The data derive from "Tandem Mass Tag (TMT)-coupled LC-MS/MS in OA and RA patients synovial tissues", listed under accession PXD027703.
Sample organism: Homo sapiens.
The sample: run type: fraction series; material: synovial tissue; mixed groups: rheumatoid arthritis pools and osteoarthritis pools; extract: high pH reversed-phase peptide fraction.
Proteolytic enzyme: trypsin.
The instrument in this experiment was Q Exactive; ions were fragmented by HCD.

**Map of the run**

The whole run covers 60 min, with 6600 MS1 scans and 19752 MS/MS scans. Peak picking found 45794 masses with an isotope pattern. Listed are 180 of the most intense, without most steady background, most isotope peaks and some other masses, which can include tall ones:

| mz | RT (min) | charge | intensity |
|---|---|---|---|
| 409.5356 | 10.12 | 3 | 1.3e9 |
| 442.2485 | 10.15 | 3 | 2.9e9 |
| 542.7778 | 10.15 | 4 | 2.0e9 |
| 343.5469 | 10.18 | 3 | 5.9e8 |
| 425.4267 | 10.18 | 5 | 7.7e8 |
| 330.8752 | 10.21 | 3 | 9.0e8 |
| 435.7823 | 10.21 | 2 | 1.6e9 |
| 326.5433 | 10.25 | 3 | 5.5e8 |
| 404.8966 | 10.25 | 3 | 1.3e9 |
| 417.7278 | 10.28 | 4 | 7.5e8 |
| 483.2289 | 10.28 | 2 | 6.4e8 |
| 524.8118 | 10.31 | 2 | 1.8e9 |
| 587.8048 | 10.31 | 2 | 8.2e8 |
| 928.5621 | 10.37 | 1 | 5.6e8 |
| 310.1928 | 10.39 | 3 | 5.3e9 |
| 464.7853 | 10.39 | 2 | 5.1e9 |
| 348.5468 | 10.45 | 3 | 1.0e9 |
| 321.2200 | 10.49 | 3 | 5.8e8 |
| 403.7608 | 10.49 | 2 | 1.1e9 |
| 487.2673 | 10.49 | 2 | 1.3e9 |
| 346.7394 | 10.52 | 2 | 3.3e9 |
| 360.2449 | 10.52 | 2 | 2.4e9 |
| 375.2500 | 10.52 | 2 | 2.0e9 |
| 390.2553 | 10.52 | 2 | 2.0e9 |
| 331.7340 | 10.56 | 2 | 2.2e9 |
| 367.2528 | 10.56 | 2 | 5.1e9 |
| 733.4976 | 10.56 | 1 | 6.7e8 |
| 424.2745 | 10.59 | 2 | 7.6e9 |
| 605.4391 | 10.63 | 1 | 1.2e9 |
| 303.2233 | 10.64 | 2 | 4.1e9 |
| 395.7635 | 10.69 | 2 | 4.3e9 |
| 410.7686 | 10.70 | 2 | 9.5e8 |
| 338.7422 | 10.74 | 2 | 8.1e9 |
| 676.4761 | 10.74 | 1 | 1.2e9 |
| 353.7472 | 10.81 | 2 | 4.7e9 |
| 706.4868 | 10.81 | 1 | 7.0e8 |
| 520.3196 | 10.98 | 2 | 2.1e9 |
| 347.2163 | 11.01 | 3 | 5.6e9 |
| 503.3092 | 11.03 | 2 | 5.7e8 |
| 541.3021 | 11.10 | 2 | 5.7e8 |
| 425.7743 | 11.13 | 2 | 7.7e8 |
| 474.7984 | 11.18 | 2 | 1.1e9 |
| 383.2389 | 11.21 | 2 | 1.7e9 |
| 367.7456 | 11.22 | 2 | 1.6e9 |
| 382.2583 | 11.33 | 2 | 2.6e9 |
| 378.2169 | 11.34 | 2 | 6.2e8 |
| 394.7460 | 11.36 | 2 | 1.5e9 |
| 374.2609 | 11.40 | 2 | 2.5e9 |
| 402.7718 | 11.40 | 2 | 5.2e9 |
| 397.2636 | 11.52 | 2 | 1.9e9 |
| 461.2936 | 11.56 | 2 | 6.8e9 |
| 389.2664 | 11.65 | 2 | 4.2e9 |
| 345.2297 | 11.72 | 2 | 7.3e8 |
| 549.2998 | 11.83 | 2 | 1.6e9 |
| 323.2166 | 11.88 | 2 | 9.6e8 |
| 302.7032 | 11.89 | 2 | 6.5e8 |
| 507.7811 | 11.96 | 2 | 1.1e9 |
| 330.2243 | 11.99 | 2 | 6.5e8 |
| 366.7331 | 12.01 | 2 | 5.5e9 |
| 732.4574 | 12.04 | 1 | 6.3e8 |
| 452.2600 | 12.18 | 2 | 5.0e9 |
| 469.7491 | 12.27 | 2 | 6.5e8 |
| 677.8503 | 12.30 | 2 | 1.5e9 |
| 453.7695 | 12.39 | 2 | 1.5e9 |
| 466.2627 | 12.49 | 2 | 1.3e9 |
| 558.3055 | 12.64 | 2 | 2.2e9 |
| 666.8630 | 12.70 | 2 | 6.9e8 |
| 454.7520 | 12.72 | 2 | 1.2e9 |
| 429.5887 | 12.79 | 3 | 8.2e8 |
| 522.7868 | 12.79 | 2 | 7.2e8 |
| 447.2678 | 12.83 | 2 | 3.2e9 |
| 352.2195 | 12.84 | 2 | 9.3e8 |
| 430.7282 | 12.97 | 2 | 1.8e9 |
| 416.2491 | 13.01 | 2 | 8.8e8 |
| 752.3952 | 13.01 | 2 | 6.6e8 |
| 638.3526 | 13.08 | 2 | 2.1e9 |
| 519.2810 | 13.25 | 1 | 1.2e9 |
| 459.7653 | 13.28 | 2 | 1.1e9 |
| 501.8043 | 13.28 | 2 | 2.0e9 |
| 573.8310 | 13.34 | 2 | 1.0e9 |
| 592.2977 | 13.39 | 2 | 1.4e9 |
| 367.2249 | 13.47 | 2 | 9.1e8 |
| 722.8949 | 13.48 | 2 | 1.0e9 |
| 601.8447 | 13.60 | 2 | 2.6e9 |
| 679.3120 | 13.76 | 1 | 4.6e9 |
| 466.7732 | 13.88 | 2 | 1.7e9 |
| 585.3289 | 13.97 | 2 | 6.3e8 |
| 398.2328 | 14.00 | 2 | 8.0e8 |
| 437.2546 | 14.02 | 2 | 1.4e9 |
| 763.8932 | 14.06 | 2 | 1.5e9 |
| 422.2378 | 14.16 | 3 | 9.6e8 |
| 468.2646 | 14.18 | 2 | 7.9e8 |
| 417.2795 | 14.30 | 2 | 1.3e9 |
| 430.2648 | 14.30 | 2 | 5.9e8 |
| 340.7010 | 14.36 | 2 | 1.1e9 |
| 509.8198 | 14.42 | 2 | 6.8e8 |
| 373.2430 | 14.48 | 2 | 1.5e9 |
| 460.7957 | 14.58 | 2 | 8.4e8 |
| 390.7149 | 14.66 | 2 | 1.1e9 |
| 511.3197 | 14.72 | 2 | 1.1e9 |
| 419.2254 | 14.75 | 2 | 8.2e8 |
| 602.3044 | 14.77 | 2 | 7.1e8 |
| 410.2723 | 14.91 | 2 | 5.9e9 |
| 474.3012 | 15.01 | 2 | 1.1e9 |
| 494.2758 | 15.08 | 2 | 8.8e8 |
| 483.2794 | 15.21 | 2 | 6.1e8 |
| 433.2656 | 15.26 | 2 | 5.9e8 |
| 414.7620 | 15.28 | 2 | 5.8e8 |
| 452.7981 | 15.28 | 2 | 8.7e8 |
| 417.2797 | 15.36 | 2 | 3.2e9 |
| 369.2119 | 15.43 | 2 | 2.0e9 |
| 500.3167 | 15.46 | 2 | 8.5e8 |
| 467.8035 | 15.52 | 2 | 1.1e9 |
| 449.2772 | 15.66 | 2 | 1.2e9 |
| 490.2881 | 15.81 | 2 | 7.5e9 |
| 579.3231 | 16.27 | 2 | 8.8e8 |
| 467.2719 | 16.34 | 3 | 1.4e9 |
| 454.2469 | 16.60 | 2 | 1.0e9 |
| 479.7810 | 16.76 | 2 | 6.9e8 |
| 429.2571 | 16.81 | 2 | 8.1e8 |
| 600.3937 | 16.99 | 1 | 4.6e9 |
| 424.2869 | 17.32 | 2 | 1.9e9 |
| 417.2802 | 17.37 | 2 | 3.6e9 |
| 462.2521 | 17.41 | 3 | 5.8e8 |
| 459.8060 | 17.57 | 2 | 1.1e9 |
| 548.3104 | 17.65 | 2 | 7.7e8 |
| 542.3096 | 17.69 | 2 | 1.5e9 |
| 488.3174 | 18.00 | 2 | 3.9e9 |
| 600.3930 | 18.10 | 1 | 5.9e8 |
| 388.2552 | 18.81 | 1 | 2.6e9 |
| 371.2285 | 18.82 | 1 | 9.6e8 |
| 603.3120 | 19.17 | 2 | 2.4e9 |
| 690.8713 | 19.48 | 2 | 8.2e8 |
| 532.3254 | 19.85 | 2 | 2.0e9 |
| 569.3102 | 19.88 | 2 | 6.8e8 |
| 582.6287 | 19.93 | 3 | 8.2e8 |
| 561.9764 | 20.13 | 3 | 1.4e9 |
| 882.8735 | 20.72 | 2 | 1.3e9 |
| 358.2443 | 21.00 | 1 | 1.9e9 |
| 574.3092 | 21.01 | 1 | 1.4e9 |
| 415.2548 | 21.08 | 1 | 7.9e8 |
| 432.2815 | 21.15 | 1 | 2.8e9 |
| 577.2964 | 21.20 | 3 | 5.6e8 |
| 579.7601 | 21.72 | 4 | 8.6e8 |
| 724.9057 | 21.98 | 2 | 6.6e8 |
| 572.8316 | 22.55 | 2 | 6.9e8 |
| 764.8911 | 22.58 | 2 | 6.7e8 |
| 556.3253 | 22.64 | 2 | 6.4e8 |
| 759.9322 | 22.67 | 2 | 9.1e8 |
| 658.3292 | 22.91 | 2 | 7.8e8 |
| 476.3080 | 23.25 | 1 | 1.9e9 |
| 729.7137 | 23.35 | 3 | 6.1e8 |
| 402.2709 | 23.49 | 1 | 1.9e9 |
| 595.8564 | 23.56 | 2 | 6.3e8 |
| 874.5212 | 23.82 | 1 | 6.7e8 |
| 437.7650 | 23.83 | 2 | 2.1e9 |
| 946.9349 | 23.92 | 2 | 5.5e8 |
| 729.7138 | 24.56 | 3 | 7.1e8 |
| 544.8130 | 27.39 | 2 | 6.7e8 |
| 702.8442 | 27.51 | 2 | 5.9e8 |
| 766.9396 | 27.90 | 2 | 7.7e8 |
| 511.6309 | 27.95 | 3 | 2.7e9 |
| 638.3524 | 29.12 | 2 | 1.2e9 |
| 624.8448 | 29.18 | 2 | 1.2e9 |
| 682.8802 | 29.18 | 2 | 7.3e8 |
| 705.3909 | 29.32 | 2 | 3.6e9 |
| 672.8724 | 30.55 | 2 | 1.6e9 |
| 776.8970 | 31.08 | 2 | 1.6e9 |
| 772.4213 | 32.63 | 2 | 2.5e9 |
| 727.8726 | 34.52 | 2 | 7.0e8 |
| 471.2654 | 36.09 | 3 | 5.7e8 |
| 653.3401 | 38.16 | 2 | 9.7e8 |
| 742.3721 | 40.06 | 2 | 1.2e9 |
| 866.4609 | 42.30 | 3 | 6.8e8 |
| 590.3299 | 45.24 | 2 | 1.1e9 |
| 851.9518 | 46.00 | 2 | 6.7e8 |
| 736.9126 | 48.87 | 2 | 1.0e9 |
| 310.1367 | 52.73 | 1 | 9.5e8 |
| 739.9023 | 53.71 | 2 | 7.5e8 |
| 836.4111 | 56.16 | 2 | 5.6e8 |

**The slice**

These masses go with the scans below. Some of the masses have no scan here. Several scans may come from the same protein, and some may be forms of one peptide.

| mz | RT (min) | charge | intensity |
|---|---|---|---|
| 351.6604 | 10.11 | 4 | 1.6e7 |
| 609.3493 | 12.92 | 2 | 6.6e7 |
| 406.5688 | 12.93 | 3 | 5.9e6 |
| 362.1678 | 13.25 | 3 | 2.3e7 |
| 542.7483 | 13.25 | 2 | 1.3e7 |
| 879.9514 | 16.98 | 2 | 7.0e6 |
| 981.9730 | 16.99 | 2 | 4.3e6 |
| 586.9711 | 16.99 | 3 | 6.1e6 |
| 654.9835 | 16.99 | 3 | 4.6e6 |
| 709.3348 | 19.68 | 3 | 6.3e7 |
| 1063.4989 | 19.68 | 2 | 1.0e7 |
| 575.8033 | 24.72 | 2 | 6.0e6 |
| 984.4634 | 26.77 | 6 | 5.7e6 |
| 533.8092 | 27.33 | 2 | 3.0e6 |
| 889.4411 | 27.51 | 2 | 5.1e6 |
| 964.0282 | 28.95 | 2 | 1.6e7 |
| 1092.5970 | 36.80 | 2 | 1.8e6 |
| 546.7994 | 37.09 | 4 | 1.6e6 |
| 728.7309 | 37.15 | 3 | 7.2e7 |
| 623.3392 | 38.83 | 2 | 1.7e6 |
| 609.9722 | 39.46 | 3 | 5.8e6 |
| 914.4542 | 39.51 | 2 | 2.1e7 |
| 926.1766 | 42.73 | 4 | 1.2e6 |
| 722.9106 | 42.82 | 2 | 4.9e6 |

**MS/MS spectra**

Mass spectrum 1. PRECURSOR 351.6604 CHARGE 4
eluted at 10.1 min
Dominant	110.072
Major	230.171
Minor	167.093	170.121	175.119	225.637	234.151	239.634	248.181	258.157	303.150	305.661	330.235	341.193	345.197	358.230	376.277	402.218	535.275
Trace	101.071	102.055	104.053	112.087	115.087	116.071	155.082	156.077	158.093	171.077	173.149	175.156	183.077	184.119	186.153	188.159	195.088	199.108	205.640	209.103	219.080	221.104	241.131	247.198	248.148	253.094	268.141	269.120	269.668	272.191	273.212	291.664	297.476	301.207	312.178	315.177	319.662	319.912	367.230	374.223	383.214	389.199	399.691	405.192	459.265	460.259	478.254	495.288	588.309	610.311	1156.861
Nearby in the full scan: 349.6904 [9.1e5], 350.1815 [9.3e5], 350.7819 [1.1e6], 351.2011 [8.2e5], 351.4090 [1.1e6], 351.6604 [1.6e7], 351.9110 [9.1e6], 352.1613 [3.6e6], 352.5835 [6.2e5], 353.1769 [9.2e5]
Explained peaks: 175.119: y1+ +R, 358.230: b1+ +[TMT6plex]-Q, 495.288: b2+ +H, 248.148: b2++, 610.311: b3+ +D, 305.661: b3++, 158.093: y1-NH3+, 389.199: y3-CH4SO+, 239.634: b2-NH3++, 330.235: a1+, 167.093: internal-GH-CO, 195.088: internal-GH, 253.094: internal-HD, 101.071: Imm-Q, 104.053: Imm-M, 110.072: Imm-H, 112.087: Imm-R-NH3, 230.171: intact tag
Sequences that fit: {"[TMT6plex]-QHDM[Oxidation]GHM[Oxidation]MR": "speculative", "[TMT6plex]-QHDMGHM[Oxidation]M[Oxidation]R": "speculative", "[TMT6plex]-QHDM[Oxidation]GHMM[Oxidation]R": "speculative"}
Localization is not certain.

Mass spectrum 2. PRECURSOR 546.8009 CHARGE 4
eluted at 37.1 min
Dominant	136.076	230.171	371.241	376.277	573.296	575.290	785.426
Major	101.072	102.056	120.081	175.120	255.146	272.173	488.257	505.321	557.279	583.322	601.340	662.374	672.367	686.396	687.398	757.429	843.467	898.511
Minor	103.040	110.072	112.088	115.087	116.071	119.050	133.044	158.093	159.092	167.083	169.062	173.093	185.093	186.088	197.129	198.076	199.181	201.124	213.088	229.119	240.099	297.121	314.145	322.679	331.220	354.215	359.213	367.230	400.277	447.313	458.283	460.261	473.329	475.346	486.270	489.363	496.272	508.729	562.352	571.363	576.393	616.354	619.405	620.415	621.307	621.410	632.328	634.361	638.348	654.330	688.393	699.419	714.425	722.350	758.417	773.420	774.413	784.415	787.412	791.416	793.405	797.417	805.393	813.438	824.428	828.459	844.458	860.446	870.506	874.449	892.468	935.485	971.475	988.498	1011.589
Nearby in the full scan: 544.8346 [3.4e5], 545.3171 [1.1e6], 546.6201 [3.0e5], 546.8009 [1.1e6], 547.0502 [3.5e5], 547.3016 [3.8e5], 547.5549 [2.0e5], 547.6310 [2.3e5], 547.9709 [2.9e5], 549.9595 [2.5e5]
Explained peaks: 175.120: y1+ +R, 272.173: y2+ +P, 371.241: y3+ +V, 486.270: y4+ +D, 573.296: y5+ +S, 672.367: y6+ +V, 773.420: y7+ +T, 860.446: y8+ +S, 988.498: y9+ +Q, 359.213: b1+ +[TMT6plex]-E, 488.257: b2+ +E, 575.290: b3+ +S, 785.426: b5+ +PL, 898.511: b6+ +L, 1011.589: b7+ +I, 158.093: y1-NH3+, 255.146: y2-NH3+, 354.215: y3-NH3+, 971.475: y9-NH3+, 557.279: b3-H2O+, 654.330: b4-H2O+, 331.220: a1+, 460.261: a2+, 757.429: a5+, 314.145: internal-GQQ, 101.072: Imm-Q, 102.056: Imm-E, 112.088: Imm-R-NH3, 230.171: intact tag
Sequences that fit: {"[TMT6plex]-EESPLLIGQQSTVSDVPR": "firm"}
Likely co-fragmented peptide: [TMT6plex]-EELLEYEEK[TMT6plex]/3 at m/z 547.30, with 376.277: y1+, 505.321: y2+, 601.340: b3+, 634.361: y3+, 714.425: b4+, 843.467: b5+

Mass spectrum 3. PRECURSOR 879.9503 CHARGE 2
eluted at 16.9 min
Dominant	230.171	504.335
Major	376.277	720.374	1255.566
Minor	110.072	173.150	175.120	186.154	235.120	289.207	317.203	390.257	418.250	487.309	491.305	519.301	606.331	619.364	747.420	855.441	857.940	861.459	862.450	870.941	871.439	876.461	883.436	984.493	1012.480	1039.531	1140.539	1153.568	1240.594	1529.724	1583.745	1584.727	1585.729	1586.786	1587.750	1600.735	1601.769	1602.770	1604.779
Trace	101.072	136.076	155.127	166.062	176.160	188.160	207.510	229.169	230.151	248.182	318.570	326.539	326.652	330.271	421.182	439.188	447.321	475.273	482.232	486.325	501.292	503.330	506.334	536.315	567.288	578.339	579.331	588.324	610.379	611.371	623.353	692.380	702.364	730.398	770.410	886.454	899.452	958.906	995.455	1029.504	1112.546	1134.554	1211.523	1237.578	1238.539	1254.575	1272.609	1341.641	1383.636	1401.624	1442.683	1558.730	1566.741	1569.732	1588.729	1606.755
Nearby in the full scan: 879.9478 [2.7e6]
Explained peaks: 376.277: y1+ +K[TMT6plex], 504.335: y2+ +Q, 619.364: y3+ +D, 747.420: y4+ +Q, 876.461: y5+ +E, 1039.531: y6+ +Y, 1153.568: y7+ +N, 1240.594: y8+ +S, 1341.641: y9+ +T, 317.203: b1+ +[TMT6plex]-S, 418.250: b2+ +T, 519.301: b3+ +T, 606.331: b4+ +S, 720.374: b5+ +N, 883.436: b6+ +Y, 1012.480: b7+ +E, 1140.539: b8+ +Q, 1255.566: b9+ +D, 1383.636: b10+ +Q, 486.325: y2-H2O+, 487.309: y2-NH3+, 730.398: y4-NH3+, 501.292: b3-H2O+, 588.324: b4-H2O+, 702.364: b5-H2O+, 995.455: b7-NH3+, 1238.539: b9-NH3+, 289.207: a1+, 390.257: a2+, 491.305: a3+, 578.339: a4+, 692.380: a5+, 855.441: a6+, 1112.546: a8+, 870.941: prec-H2O++, 871.439: prec-NH3++, 101.072: Imm-Q, 136.076: Imm-Y, 230.171: intact tag
Sequences that fit: {"[TMT6plex]-STTSNYEQDQK[TMT6plex]": "firm"}

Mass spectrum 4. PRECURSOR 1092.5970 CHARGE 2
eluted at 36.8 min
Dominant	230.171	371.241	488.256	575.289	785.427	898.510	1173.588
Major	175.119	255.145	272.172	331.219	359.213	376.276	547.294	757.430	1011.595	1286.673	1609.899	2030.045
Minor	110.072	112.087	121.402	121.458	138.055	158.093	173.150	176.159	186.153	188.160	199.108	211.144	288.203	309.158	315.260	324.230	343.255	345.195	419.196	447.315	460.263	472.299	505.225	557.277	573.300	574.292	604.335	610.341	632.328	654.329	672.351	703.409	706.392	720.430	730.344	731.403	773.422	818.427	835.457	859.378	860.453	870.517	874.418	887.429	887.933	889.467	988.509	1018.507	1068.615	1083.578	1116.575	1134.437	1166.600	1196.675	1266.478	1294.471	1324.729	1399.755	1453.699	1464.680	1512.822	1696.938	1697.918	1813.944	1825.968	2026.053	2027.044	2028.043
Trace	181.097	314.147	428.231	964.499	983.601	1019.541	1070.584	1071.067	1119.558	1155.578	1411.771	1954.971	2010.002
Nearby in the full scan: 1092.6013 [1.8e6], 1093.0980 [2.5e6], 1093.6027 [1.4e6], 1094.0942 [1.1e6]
Same neutral mass as scan 2, at another charge and at about the same time. The peaks in common include that scan's b7+, y1+, y2+, y3+, y5+, y7+, y8+ and y9+.
Explained peaks: 175.119: y1+ +R, 272.172: y2+ +P, 371.241: y3+ +V, 573.300: y5+ +SD, 773.422: y7+ +TV, 860.453: y8+ +S, 988.509: y9+ +Q, 1116.575: y10+ +Q, 1173.588: y11+ +G, 1286.673: y12+ +I, 1399.755: y13+ +L, 1609.899: y15+ +PL, 1696.938: y16+ +S, 1825.968: y17+ +E, 359.213: b1+ +[TMT6plex]-E, 488.256: b2+ +E, 575.289: b3+ +S, 785.427: b5+ +PL, 898.510: b6+ +L, 1011.595: b7+ +I, 1068.615: b8+ +G, 1196.675: b9+ +Q, 1324.729: b10+ +Q, 1411.771: b11+ +S, 1512.822: b12+ +T, 1813.944: b15+ +VSD, 158.093: y1-NH3+, 255.145: y2-NH3+, 1155.578: y11-H2O+, 557.277: b3-H2O+, 654.329: b4-H2O+, 331.219: a1+, 460.263: a2+, 547.294: a3+, 757.430: a5+, 870.517: a6+, 983.601: a7+, 1083.578: prec-H2O++, 211.144: internal-PL, 314.147: internal-GQQ, 324.230: internal-PLL, 112.087: Imm-R-NH3, 230.171: intact tag
Sequences that fit: {"[TMT6plex]-EESPLLIGQQSTVSDVPR": "firm"}

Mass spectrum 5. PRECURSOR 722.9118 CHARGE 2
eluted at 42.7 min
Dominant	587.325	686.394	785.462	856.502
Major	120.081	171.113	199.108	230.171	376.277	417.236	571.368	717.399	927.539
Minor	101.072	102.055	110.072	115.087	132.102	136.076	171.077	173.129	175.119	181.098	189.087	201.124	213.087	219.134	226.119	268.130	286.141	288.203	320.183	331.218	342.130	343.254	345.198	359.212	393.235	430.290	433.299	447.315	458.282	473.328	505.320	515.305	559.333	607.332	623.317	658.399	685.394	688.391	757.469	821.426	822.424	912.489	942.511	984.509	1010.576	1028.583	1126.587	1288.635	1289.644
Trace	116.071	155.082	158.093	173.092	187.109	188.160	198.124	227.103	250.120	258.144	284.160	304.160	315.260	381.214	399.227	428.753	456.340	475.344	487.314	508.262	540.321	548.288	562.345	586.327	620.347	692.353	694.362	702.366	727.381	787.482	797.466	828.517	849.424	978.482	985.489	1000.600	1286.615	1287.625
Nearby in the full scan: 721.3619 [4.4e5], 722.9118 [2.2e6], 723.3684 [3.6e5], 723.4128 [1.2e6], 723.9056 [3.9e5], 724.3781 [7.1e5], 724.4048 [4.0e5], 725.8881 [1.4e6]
Explained peaks: 132.102: y1+ +L, 219.134: y2+ +S, 320.183: y3+ +T, 417.236: y4+ +P, 345.198: b1+ +[TMT6plex]-D, 458.282: b2+ +L, 587.325: b3+ +E, 686.394: b4+ +V, 785.462: b5+ +V, 856.502: b6+ +A, 927.539: b7+ +A, 1028.583: b8+ +T, 201.124: y2-H2O+, 399.227: y4-H2O+, 1010.576: b8-H2O+, 430.290: a2+, 559.333: a3+, 658.399: a4+, 757.469: a5+, 268.130: internal-PTS-H2O, 286.141: internal-PTS, 102.055: Imm-E, 230.171: intact tag
Sequences that fit: {"[TMT6plex]-DLEVVAATPTSL": "firm"}

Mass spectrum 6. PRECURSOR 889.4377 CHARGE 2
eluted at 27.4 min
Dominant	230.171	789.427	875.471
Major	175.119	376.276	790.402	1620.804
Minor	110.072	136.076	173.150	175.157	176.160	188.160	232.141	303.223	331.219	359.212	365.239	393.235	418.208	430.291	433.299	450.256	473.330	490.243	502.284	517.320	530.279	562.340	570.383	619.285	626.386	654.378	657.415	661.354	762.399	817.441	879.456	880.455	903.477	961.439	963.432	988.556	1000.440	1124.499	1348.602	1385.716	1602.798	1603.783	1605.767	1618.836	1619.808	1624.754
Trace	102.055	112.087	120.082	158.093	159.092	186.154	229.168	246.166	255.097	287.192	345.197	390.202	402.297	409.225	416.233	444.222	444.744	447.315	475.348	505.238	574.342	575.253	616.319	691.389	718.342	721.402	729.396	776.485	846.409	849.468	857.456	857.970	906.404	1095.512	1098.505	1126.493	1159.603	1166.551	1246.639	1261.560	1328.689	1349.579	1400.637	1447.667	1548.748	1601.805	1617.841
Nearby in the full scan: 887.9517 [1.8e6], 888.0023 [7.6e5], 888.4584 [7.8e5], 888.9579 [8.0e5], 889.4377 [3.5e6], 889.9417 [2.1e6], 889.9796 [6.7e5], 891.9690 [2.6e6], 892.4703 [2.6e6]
Explained peaks: 175.119: y1+ +R, 490.243: y3+ +WE, 619.285: y4+ +E, 961.439: y8+, 1124.499: y9+ +Y, 1261.560: y10+ +H, 1348.602: y11+ +S, 1447.667: y12+ +V, 331.219: b1+ +[TMT6plex]-T, 430.291: b2+ +V, 517.320: b3+ +S, 654.378: b4+ +H, 817.441: b5+ +Y, 444.744: b6++ +A, 1159.603: b9+ +VGD, 158.093: y1-NH3+, 303.223: a1+, 402.297: a2+, 626.386: a4+, 102.055: Imm-E, 110.072: Imm-H, 112.087: Imm-R-NH3, 136.076: Imm-Y, 159.092: Imm-W, 230.171: intact tag
Sequences that fit: {"[TMT6plex]-TVSHYAVGDEWER": "firm"}

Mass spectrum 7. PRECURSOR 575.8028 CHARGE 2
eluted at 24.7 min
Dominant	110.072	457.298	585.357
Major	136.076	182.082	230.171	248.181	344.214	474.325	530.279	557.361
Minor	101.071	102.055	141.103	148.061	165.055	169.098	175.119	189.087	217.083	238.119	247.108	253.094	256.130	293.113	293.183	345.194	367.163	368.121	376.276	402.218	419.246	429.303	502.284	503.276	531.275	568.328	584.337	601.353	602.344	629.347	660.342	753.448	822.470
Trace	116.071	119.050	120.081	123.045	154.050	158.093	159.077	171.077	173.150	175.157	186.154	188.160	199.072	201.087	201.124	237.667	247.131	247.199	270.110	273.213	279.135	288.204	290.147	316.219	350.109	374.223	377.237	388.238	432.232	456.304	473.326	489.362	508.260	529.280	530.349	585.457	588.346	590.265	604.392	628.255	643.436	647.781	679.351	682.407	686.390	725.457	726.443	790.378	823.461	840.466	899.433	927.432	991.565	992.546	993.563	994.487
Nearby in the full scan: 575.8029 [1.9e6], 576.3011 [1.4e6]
Explained peaks: 182.082: y1+ +Y, 344.214: b1+ +[TMT6plex]-N, 457.298: b2+ +L, 585.357: b3+ +Q, 682.407: b4+ +P, 753.448: b5+ +A, 293.113: y2-H2O+, 568.328: b3-NH3+, 822.470: b6-H2O+, 823.461: b6-NH3+, 316.219: a1+, 429.303: a2+, 557.361: a3+, 725.457: a5+, 238.119: internal-PAS-H2O, 256.130: internal-PAS, 101.071: Imm-Q, 102.055: Imm-E, 136.076: Imm-Y, 230.171: intact tag
Sequences that fit: {"[TMT6plex]-NLQPASEY": "firm"}

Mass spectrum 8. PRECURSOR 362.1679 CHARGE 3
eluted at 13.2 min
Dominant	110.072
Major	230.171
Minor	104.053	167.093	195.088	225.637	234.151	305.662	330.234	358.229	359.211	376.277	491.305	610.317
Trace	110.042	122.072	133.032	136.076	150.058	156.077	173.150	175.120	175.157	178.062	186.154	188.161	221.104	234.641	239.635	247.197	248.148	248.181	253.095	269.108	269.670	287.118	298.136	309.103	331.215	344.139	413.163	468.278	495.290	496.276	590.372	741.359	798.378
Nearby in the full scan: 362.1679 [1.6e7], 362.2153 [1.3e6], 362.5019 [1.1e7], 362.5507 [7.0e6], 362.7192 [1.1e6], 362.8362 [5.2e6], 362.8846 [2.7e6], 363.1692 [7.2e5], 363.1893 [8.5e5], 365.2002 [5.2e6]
Explained peaks: 150.058: y1+ +M, 287.118: y2+ +H, 344.139: y3+ +G, 358.229: b1+ +[TMT6plex]-Q, 495.290: b2+ +H, 248.148: b2++, 610.317: b3+ +D, 305.662: b3++, 741.359: b4+ +M, 798.378: b5+ +G, 269.108: y2-H2O+, 239.635: b2-NH3++, 330.234: a1+, 167.093: internal-GH-CO, 195.088: internal-GH, 253.095: internal-HD, 104.053: Imm-M, 110.072: Imm-H, 230.171: intact tag
Sequences that fit: {"[TMT6plex]-QHDMGHM": "firm"}

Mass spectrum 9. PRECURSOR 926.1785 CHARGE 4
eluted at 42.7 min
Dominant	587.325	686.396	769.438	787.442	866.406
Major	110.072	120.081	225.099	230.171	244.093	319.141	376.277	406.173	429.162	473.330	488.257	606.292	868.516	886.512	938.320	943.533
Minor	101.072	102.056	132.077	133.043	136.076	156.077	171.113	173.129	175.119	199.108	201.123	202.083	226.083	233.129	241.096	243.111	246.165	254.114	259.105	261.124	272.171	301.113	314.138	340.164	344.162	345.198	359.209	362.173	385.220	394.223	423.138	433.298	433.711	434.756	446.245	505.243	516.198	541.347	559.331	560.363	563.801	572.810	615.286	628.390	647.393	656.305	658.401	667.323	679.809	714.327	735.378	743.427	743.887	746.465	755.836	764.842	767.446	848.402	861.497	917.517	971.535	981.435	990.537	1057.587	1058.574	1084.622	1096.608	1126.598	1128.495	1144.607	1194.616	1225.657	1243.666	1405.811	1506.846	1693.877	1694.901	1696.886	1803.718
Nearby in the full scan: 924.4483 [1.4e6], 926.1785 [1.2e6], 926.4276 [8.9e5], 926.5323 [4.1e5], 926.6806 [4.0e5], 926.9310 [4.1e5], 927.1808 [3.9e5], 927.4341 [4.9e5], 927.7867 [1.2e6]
Explained peaks: 319.141: y2+ +HY, 406.173: y3+ +S, 505.243: y4+ +V, 606.292: y5+ +T, 866.406: y7+ +PY, 433.711: y7++, 981.435: y8+ +D, 1128.495: y9+ +F, 1803.718: y15+, 488.257: b2+ +[TMT6plex]-EE, 587.325: b3+ +V, 686.396: b4+ +V, 787.442: b5+ +T, 886.512: b6+ +V, 943.533: b7+ +G, 1144.607: b9+ +NS, 1243.666: b10+ +V, 848.402: y7-H2O+, 769.438: b5-H2O+, 1126.598: b9-H2O+, 1225.657: b10-H2O+, 559.331: a3+, 658.401: a4+, 171.113: internal-GL, 173.129: internal-VT-CO, 199.108: internal-PT, 201.123: internal-VT, 202.083: internal-NS, 225.099: internal-SH, 226.083: internal-NE-H2O, 233.129: internal-PY-CO, 241.096: internal-GNS-H2O, 243.111: internal-NQ, 244.093: internal-NE, 259.105: internal-GNS, 261.124: internal-PY, 301.113: internal-NEG, 314.138: internal-PTD, 340.164: internal-NQP, 344.162: internal-PYT-H2O, 362.173: internal-PYT, 423.138: internal-C[Carbamidomethyl]FD, 429.162: internal-PTDD, 516.198: internal-PTDDS, 101.072: Imm-Q, 102.056: Imm-E, 110.072: Imm-H, 120.081: Imm-F, 133.043: Imm-C(cam), 136.076: Imm-Y, 230.171: intact tag
Sequences that fit: {"[TMT6plex]-EEVVTVGNSVNEGLNQPTDDSC[Carbamidomethyl]FDPYTVSHY": "firm"}

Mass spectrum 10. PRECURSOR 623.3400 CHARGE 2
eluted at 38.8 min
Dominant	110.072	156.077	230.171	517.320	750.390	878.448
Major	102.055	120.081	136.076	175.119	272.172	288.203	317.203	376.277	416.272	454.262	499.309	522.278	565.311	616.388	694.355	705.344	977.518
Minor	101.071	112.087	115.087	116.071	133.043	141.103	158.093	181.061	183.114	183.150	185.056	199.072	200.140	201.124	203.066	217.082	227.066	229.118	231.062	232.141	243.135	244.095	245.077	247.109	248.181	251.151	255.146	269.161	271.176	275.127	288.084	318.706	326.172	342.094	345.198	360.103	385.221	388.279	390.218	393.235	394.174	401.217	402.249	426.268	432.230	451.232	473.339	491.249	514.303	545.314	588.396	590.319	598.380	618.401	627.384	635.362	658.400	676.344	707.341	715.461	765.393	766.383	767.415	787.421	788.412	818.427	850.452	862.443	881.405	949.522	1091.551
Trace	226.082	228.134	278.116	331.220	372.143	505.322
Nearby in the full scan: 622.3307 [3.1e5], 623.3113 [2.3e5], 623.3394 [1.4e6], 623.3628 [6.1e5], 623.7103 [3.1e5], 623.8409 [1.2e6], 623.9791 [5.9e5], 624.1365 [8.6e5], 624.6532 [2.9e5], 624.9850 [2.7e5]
Explained peaks: 156.077: y1+ +H, 269.161: y2+ +L, 393.235: b1+ +[TMT6plex]-Y, 522.278: b2+ +E, 635.362: b3+ +L, 750.390: b4+ +D, 878.448: b5+ +Q, 977.518: b6+ +V, 251.151: y2-H2O+, 850.452: a5+, 949.522: a6+, 101.071: Imm-Q, 102.055: Imm-E, 110.072: Imm-H, 136.076: Imm-Y, 230.171: intact tag
Sequences that fit: {"[TMT6plex]-YELDQVLH": "firm"}

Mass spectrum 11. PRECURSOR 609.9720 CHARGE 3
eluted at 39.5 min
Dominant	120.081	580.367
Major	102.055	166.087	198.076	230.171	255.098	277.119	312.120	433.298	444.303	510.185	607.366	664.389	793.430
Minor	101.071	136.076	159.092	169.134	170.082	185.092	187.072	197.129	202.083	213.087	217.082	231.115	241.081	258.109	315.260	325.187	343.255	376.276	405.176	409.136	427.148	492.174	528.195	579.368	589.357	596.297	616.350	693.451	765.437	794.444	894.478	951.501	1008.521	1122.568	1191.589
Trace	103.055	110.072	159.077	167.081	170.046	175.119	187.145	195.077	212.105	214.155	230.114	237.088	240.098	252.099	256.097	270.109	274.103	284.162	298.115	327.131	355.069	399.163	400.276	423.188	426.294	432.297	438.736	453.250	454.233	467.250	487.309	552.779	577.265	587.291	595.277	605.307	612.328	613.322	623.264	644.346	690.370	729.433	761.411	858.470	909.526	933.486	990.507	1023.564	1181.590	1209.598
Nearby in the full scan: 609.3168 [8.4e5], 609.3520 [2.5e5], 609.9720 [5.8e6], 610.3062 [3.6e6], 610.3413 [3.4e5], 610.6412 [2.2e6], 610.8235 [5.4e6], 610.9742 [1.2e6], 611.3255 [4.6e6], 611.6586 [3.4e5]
Explained peaks: 166.087: y1+ +F, 423.188: y3+ +QE, 343.255: b1+ +[TMT6plex]-I, 444.303: b2+ +T, 607.366: b3+ +Y, 664.389: b4+ +G, 793.430: b5+ +E, 894.478: b6+ +T, 951.501: b7+ +G, 1008.521: b8+ +G, 1122.568: b9+ +N, 1209.598: b10+ +S, 277.119: y2-H2O+, 405.176: y3-H2O+, 426.294: b2-H2O+, 589.357: b3-H2O+, 933.486: b7-H2O+, 990.507: b8-H2O+, 1191.589: b10-H2O+, 315.260: a1+, 579.368: a3+, 765.437: a5+, 284.162: internal-SPV, 325.187: internal-PVQ, 454.233: internal-PVQE, 101.071: Imm-Q, 102.055: Imm-E, 120.081: Imm-F, 136.076: Imm-Y, 230.171: intact tag
Sequences that fit: {"[TMT6plex]-ITYGETGGNSPVQEF": "firm"}

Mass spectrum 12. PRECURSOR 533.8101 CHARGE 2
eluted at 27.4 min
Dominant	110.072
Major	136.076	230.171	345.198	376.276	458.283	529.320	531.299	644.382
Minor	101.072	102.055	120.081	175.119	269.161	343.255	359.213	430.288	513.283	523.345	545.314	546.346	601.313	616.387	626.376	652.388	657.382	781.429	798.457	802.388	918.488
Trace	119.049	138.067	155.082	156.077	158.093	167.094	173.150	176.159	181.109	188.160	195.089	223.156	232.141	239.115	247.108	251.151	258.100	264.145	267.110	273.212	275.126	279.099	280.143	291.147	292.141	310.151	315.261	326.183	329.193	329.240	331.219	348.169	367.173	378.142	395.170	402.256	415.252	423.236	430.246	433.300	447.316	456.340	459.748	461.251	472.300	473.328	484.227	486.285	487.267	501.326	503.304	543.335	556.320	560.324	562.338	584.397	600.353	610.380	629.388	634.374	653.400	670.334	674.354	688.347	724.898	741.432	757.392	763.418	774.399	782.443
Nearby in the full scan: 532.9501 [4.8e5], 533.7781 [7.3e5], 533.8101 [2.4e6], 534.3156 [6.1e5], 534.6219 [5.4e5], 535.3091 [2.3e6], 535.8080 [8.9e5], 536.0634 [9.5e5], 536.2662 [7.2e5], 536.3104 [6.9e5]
Explained peaks: 269.161: y2+ +HL, 326.183: y3+ +G, 423.236: y4+ +P, 359.213: b1+ +[TMT6plex]-E, 430.246: b2+ +A, 531.299: b3+ +T, 644.382: b4+ +I, 741.432: b5+ +P, 798.457: b6+ +G, 251.151: y2-H2O+, 513.283: b3-H2O+, 626.376: b4-H2O+, 331.219: a1+, 402.256: a2+, 503.304: a3+, 616.387: a4+, 292.141: internal-PGH, 102.055: Imm-E, 110.072: Imm-H, 230.171: intact tag
Sequences that fit: {"[TMT6plex]-EATIPGHL": "firm"}

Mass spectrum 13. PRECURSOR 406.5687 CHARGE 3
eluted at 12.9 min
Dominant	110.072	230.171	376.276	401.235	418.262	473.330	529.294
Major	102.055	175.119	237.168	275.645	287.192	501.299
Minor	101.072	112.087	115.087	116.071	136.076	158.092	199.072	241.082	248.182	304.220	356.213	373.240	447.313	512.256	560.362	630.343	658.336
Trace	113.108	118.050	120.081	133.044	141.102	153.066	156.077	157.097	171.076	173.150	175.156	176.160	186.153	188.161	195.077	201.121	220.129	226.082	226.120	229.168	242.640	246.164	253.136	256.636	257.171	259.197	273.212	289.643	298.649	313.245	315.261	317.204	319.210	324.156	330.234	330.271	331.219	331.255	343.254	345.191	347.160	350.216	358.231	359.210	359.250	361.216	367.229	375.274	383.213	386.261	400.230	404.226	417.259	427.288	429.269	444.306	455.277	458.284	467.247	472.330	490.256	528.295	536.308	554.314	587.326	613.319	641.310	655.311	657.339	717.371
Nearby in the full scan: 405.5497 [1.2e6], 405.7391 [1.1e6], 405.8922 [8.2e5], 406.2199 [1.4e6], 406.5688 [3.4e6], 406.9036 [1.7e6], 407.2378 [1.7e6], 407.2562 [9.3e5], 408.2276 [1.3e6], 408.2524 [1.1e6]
Explained peaks: 376.276: y1+ +K[TMT6plex], 473.330: y2+ +P, 237.168: y2++, 560.362: y3+ +S, 287.192: b1+ +[TMT6plex]-G, 401.235: b2+ +N, 529.294: b3+ +Q, 658.336: b4+ +E, 359.250: y1-NH3+, 400.230: y5-H2O++, 641.310: b4-NH3+, 259.197: a1+, 373.240: a2+, 501.299: a3+, 630.343: a4+, 101.072: Imm-Q, 102.055: Imm-E, 230.171: intact tag
Sequences that fit: {"[TMT6plex]-GNQESPK[TMT6plex]": "firm"}

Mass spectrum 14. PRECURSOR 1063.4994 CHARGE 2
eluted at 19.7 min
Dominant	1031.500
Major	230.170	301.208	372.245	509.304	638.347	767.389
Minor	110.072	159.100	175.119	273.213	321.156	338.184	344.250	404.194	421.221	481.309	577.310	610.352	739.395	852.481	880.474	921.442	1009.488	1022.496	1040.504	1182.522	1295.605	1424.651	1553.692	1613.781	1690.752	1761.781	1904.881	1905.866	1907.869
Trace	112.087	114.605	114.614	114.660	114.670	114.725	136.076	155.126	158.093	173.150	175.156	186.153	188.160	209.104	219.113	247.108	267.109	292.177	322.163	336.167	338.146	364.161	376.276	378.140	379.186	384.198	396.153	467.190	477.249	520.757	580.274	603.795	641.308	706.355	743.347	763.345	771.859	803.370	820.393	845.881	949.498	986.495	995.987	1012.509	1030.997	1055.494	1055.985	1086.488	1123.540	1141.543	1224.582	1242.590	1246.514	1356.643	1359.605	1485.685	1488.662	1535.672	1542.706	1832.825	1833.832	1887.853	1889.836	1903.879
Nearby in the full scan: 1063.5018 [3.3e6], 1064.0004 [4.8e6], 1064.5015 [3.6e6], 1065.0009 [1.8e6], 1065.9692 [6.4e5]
Explained peaks: 175.119: y1+ +R, 338.184: y2+ +Y, 641.308: y5+ +GVM[Oxidation], 1086.488: y9+, 1246.514: y10+ +C[Carbamidomethyl], 1359.605: y11+ +I, 301.208: b1+ +[TMT6plex]-A, 372.245: b2+ +A, 509.304: b3+ +H, 638.347: b4+ +E, 767.389: b5+ +E, 880.474: b6+ +I, 1040.504: b7+ +C[Carbamidomethyl], 1141.543: b8+ +T, 1242.590: b9+ +T, 1356.643: b10+ +N, 1485.685: b11+ +E, 743.347: b11++, 1542.706: b12+ +G, 771.859: b12++, 158.093: y1-NH3+, 321.156: y2-NH3+, 421.221: y3-CH4SO+, 577.310: y5-CH4SO+, 706.355: y6-CH4SO+, 820.393: y7-CH4SO+, 921.442: y8-CH4SO+, 1182.522: y10-CH4SO+, 1295.605: y11-CH4SO+, 1424.651: y12-CH4SO+, 1553.692: y13-CH4SO+, 1690.752: y14-CH4SO+, 1761.781: y15-CH4SO+, 1022.496: b7-H2O+, 1123.540: b8-H2O+, 1224.582: b9-H2O+, 763.345: b12-NH3++, 273.213: a1+, 344.250: a2+, 481.309: a3+, 610.352: a4+, 739.395: a5+, 852.481: a6+, 1012.509: a7+, 1031.500: prec-CH4SO++, 209.104: internal-AH, 267.109: internal-HE, 338.146: internal-AHE, 378.140: internal-HEE-H2O, 396.153: internal-HEE, 467.190: internal-AHEE, 110.072: Imm-H, 112.087: Imm-R-NH3, 136.076: Imm-Y, 230.170: intact tag
Sequences that fit: {"[TMT6plex]-AAHEEIC[Carbamidomethyl]TTNEGVM[Oxidation]YR": "firm"}

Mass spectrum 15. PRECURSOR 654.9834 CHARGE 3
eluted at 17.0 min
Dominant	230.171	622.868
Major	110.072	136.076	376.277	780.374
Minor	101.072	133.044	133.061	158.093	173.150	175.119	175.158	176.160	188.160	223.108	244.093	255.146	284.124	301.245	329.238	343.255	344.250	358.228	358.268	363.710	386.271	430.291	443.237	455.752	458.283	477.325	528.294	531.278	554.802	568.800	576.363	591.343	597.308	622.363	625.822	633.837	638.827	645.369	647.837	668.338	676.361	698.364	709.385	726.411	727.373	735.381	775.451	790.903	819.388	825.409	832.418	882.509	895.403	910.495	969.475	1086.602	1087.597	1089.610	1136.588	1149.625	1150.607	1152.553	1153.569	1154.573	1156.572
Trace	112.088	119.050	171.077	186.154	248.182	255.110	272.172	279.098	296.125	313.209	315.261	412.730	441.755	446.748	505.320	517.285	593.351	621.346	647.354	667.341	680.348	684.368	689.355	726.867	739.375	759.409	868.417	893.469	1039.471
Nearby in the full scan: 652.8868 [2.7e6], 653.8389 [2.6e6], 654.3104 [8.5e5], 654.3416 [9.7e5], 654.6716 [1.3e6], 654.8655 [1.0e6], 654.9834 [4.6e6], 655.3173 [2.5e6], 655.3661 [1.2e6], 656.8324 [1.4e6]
Explained peaks: 133.061: y1+ +N, 296.125: y2+ +Y, 386.271: b1+ +[TMT6plex]-R, 726.411: b5+, 363.710: b5++, 910.495: b7+ +PS, 455.752: b7++, 1136.588: b9+ +PE, 568.800: b9++, 597.308: b10++ +G, 647.837: b11++ +T, 698.364: b12++ +T, 726.867: b13++ +G, 790.903: b14++ +Q, 279.098: y2-NH3+, 709.385: b5-NH3+, 893.469: b7-NH3+, 446.748: b7-H2O++, 638.827: b11-H2O++, 689.355: b12-H2O++, 825.409: b15-H2O++, 244.093: internal-GGE, 284.124: internal-GEP, 101.072: Imm-Q, 112.088: Imm-R-NH3, 136.076: Imm-Y, 230.171: intact tag, 727.373: b13++ isotope
Sequences that fit: {"[TMT6plex]-RPGGEPSPEGTTGQSYN": "firm"}

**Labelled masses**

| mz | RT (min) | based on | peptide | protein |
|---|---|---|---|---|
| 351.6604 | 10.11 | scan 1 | [TMT6plex]-QHDM[Oxidation]GHM[Oxidation]MR (site uncertain) | FN1 |
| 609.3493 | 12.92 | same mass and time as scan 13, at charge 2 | [TMT6plex]-GNQESPK[TMT6plex] | FN1 |
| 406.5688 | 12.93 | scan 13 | [TMT6plex]-GNQESPK[TMT6plex] | FN1 |
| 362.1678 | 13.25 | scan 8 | [TMT6plex]-QHDMGHM | FN1 |
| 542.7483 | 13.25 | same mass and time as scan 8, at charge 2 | [TMT6plex]-QHDMGHM | FN1 |
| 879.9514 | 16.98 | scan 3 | [TMT6plex]-STTSNYEQDQK[TMT6plex] | FN1 |
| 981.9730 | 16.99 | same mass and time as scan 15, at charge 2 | [TMT6plex]-RPGGEPSPEGTTGQSYN | FN1 |
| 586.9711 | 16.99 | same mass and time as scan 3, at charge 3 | [TMT6plex]-STTSNYEQDQK[TMT6plex] | FN1 |
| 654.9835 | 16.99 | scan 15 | [TMT6plex]-RPGGEPSPEGTTGQSYN | FN1 |
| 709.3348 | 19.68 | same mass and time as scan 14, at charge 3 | [TMT6plex]-AAHEEIC[Carbamidomethyl]TTNEGVM[Oxidation]YR | FN1 |
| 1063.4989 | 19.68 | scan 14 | [TMT6plex]-AAHEEIC[Carbamidomethyl]TTNEGVM[Oxidation]YR | FN1 |
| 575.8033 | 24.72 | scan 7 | [TMT6plex]-NLQPASEY | FN1 |
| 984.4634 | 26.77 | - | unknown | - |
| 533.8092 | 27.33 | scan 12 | [TMT6plex]-EATIPGHL | FN1 |
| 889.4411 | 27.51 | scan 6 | [TMT6plex]-TVSHYAVGDEWER | FN1 |
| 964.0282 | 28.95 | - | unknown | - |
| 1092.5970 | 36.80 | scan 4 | [TMT6plex]-EESPLLIGQQSTVSDVPR | FN1 |
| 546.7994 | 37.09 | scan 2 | [TMT6plex]-EESPLLIGQQSTVSDVPR | FN1 |
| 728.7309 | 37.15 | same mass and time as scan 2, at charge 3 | [TMT6plex]-EESPLLIGQQSTVSDVPR | FN1 |
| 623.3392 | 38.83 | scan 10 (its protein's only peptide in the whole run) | [TMT6plex]-YELDQVLH | RHBDF2 (rests on one peptide) |
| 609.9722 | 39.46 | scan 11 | [TMT6plex]-ITYGETGGNSPVQEF | FN1 |
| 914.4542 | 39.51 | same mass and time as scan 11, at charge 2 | [TMT6plex]-ITYGETGGNSPVQEF | FN1 |
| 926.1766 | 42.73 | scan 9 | [TMT6plex]-EEVVTVGNSVNEGLNQPTDDSC[Carbamidomethyl]FDPYTVSHY | FN1 |
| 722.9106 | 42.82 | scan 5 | [TMT6plex]-DLEVVAATPTSL | FN1 |

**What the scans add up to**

- Scans 1, 2, 3, 4, 5, 6, 7, 8, 9, 11, 12, 13, 14 and 15: 13 peptides of Fibronectin (FN1, P02751). These scans cover residues 387-397, 464-479, 487-495, 656-663, 1055-1062, 1071-1077, 1526-1555, 1571-1585, 2276-2314 and 2426-2442 of its 2477 residues.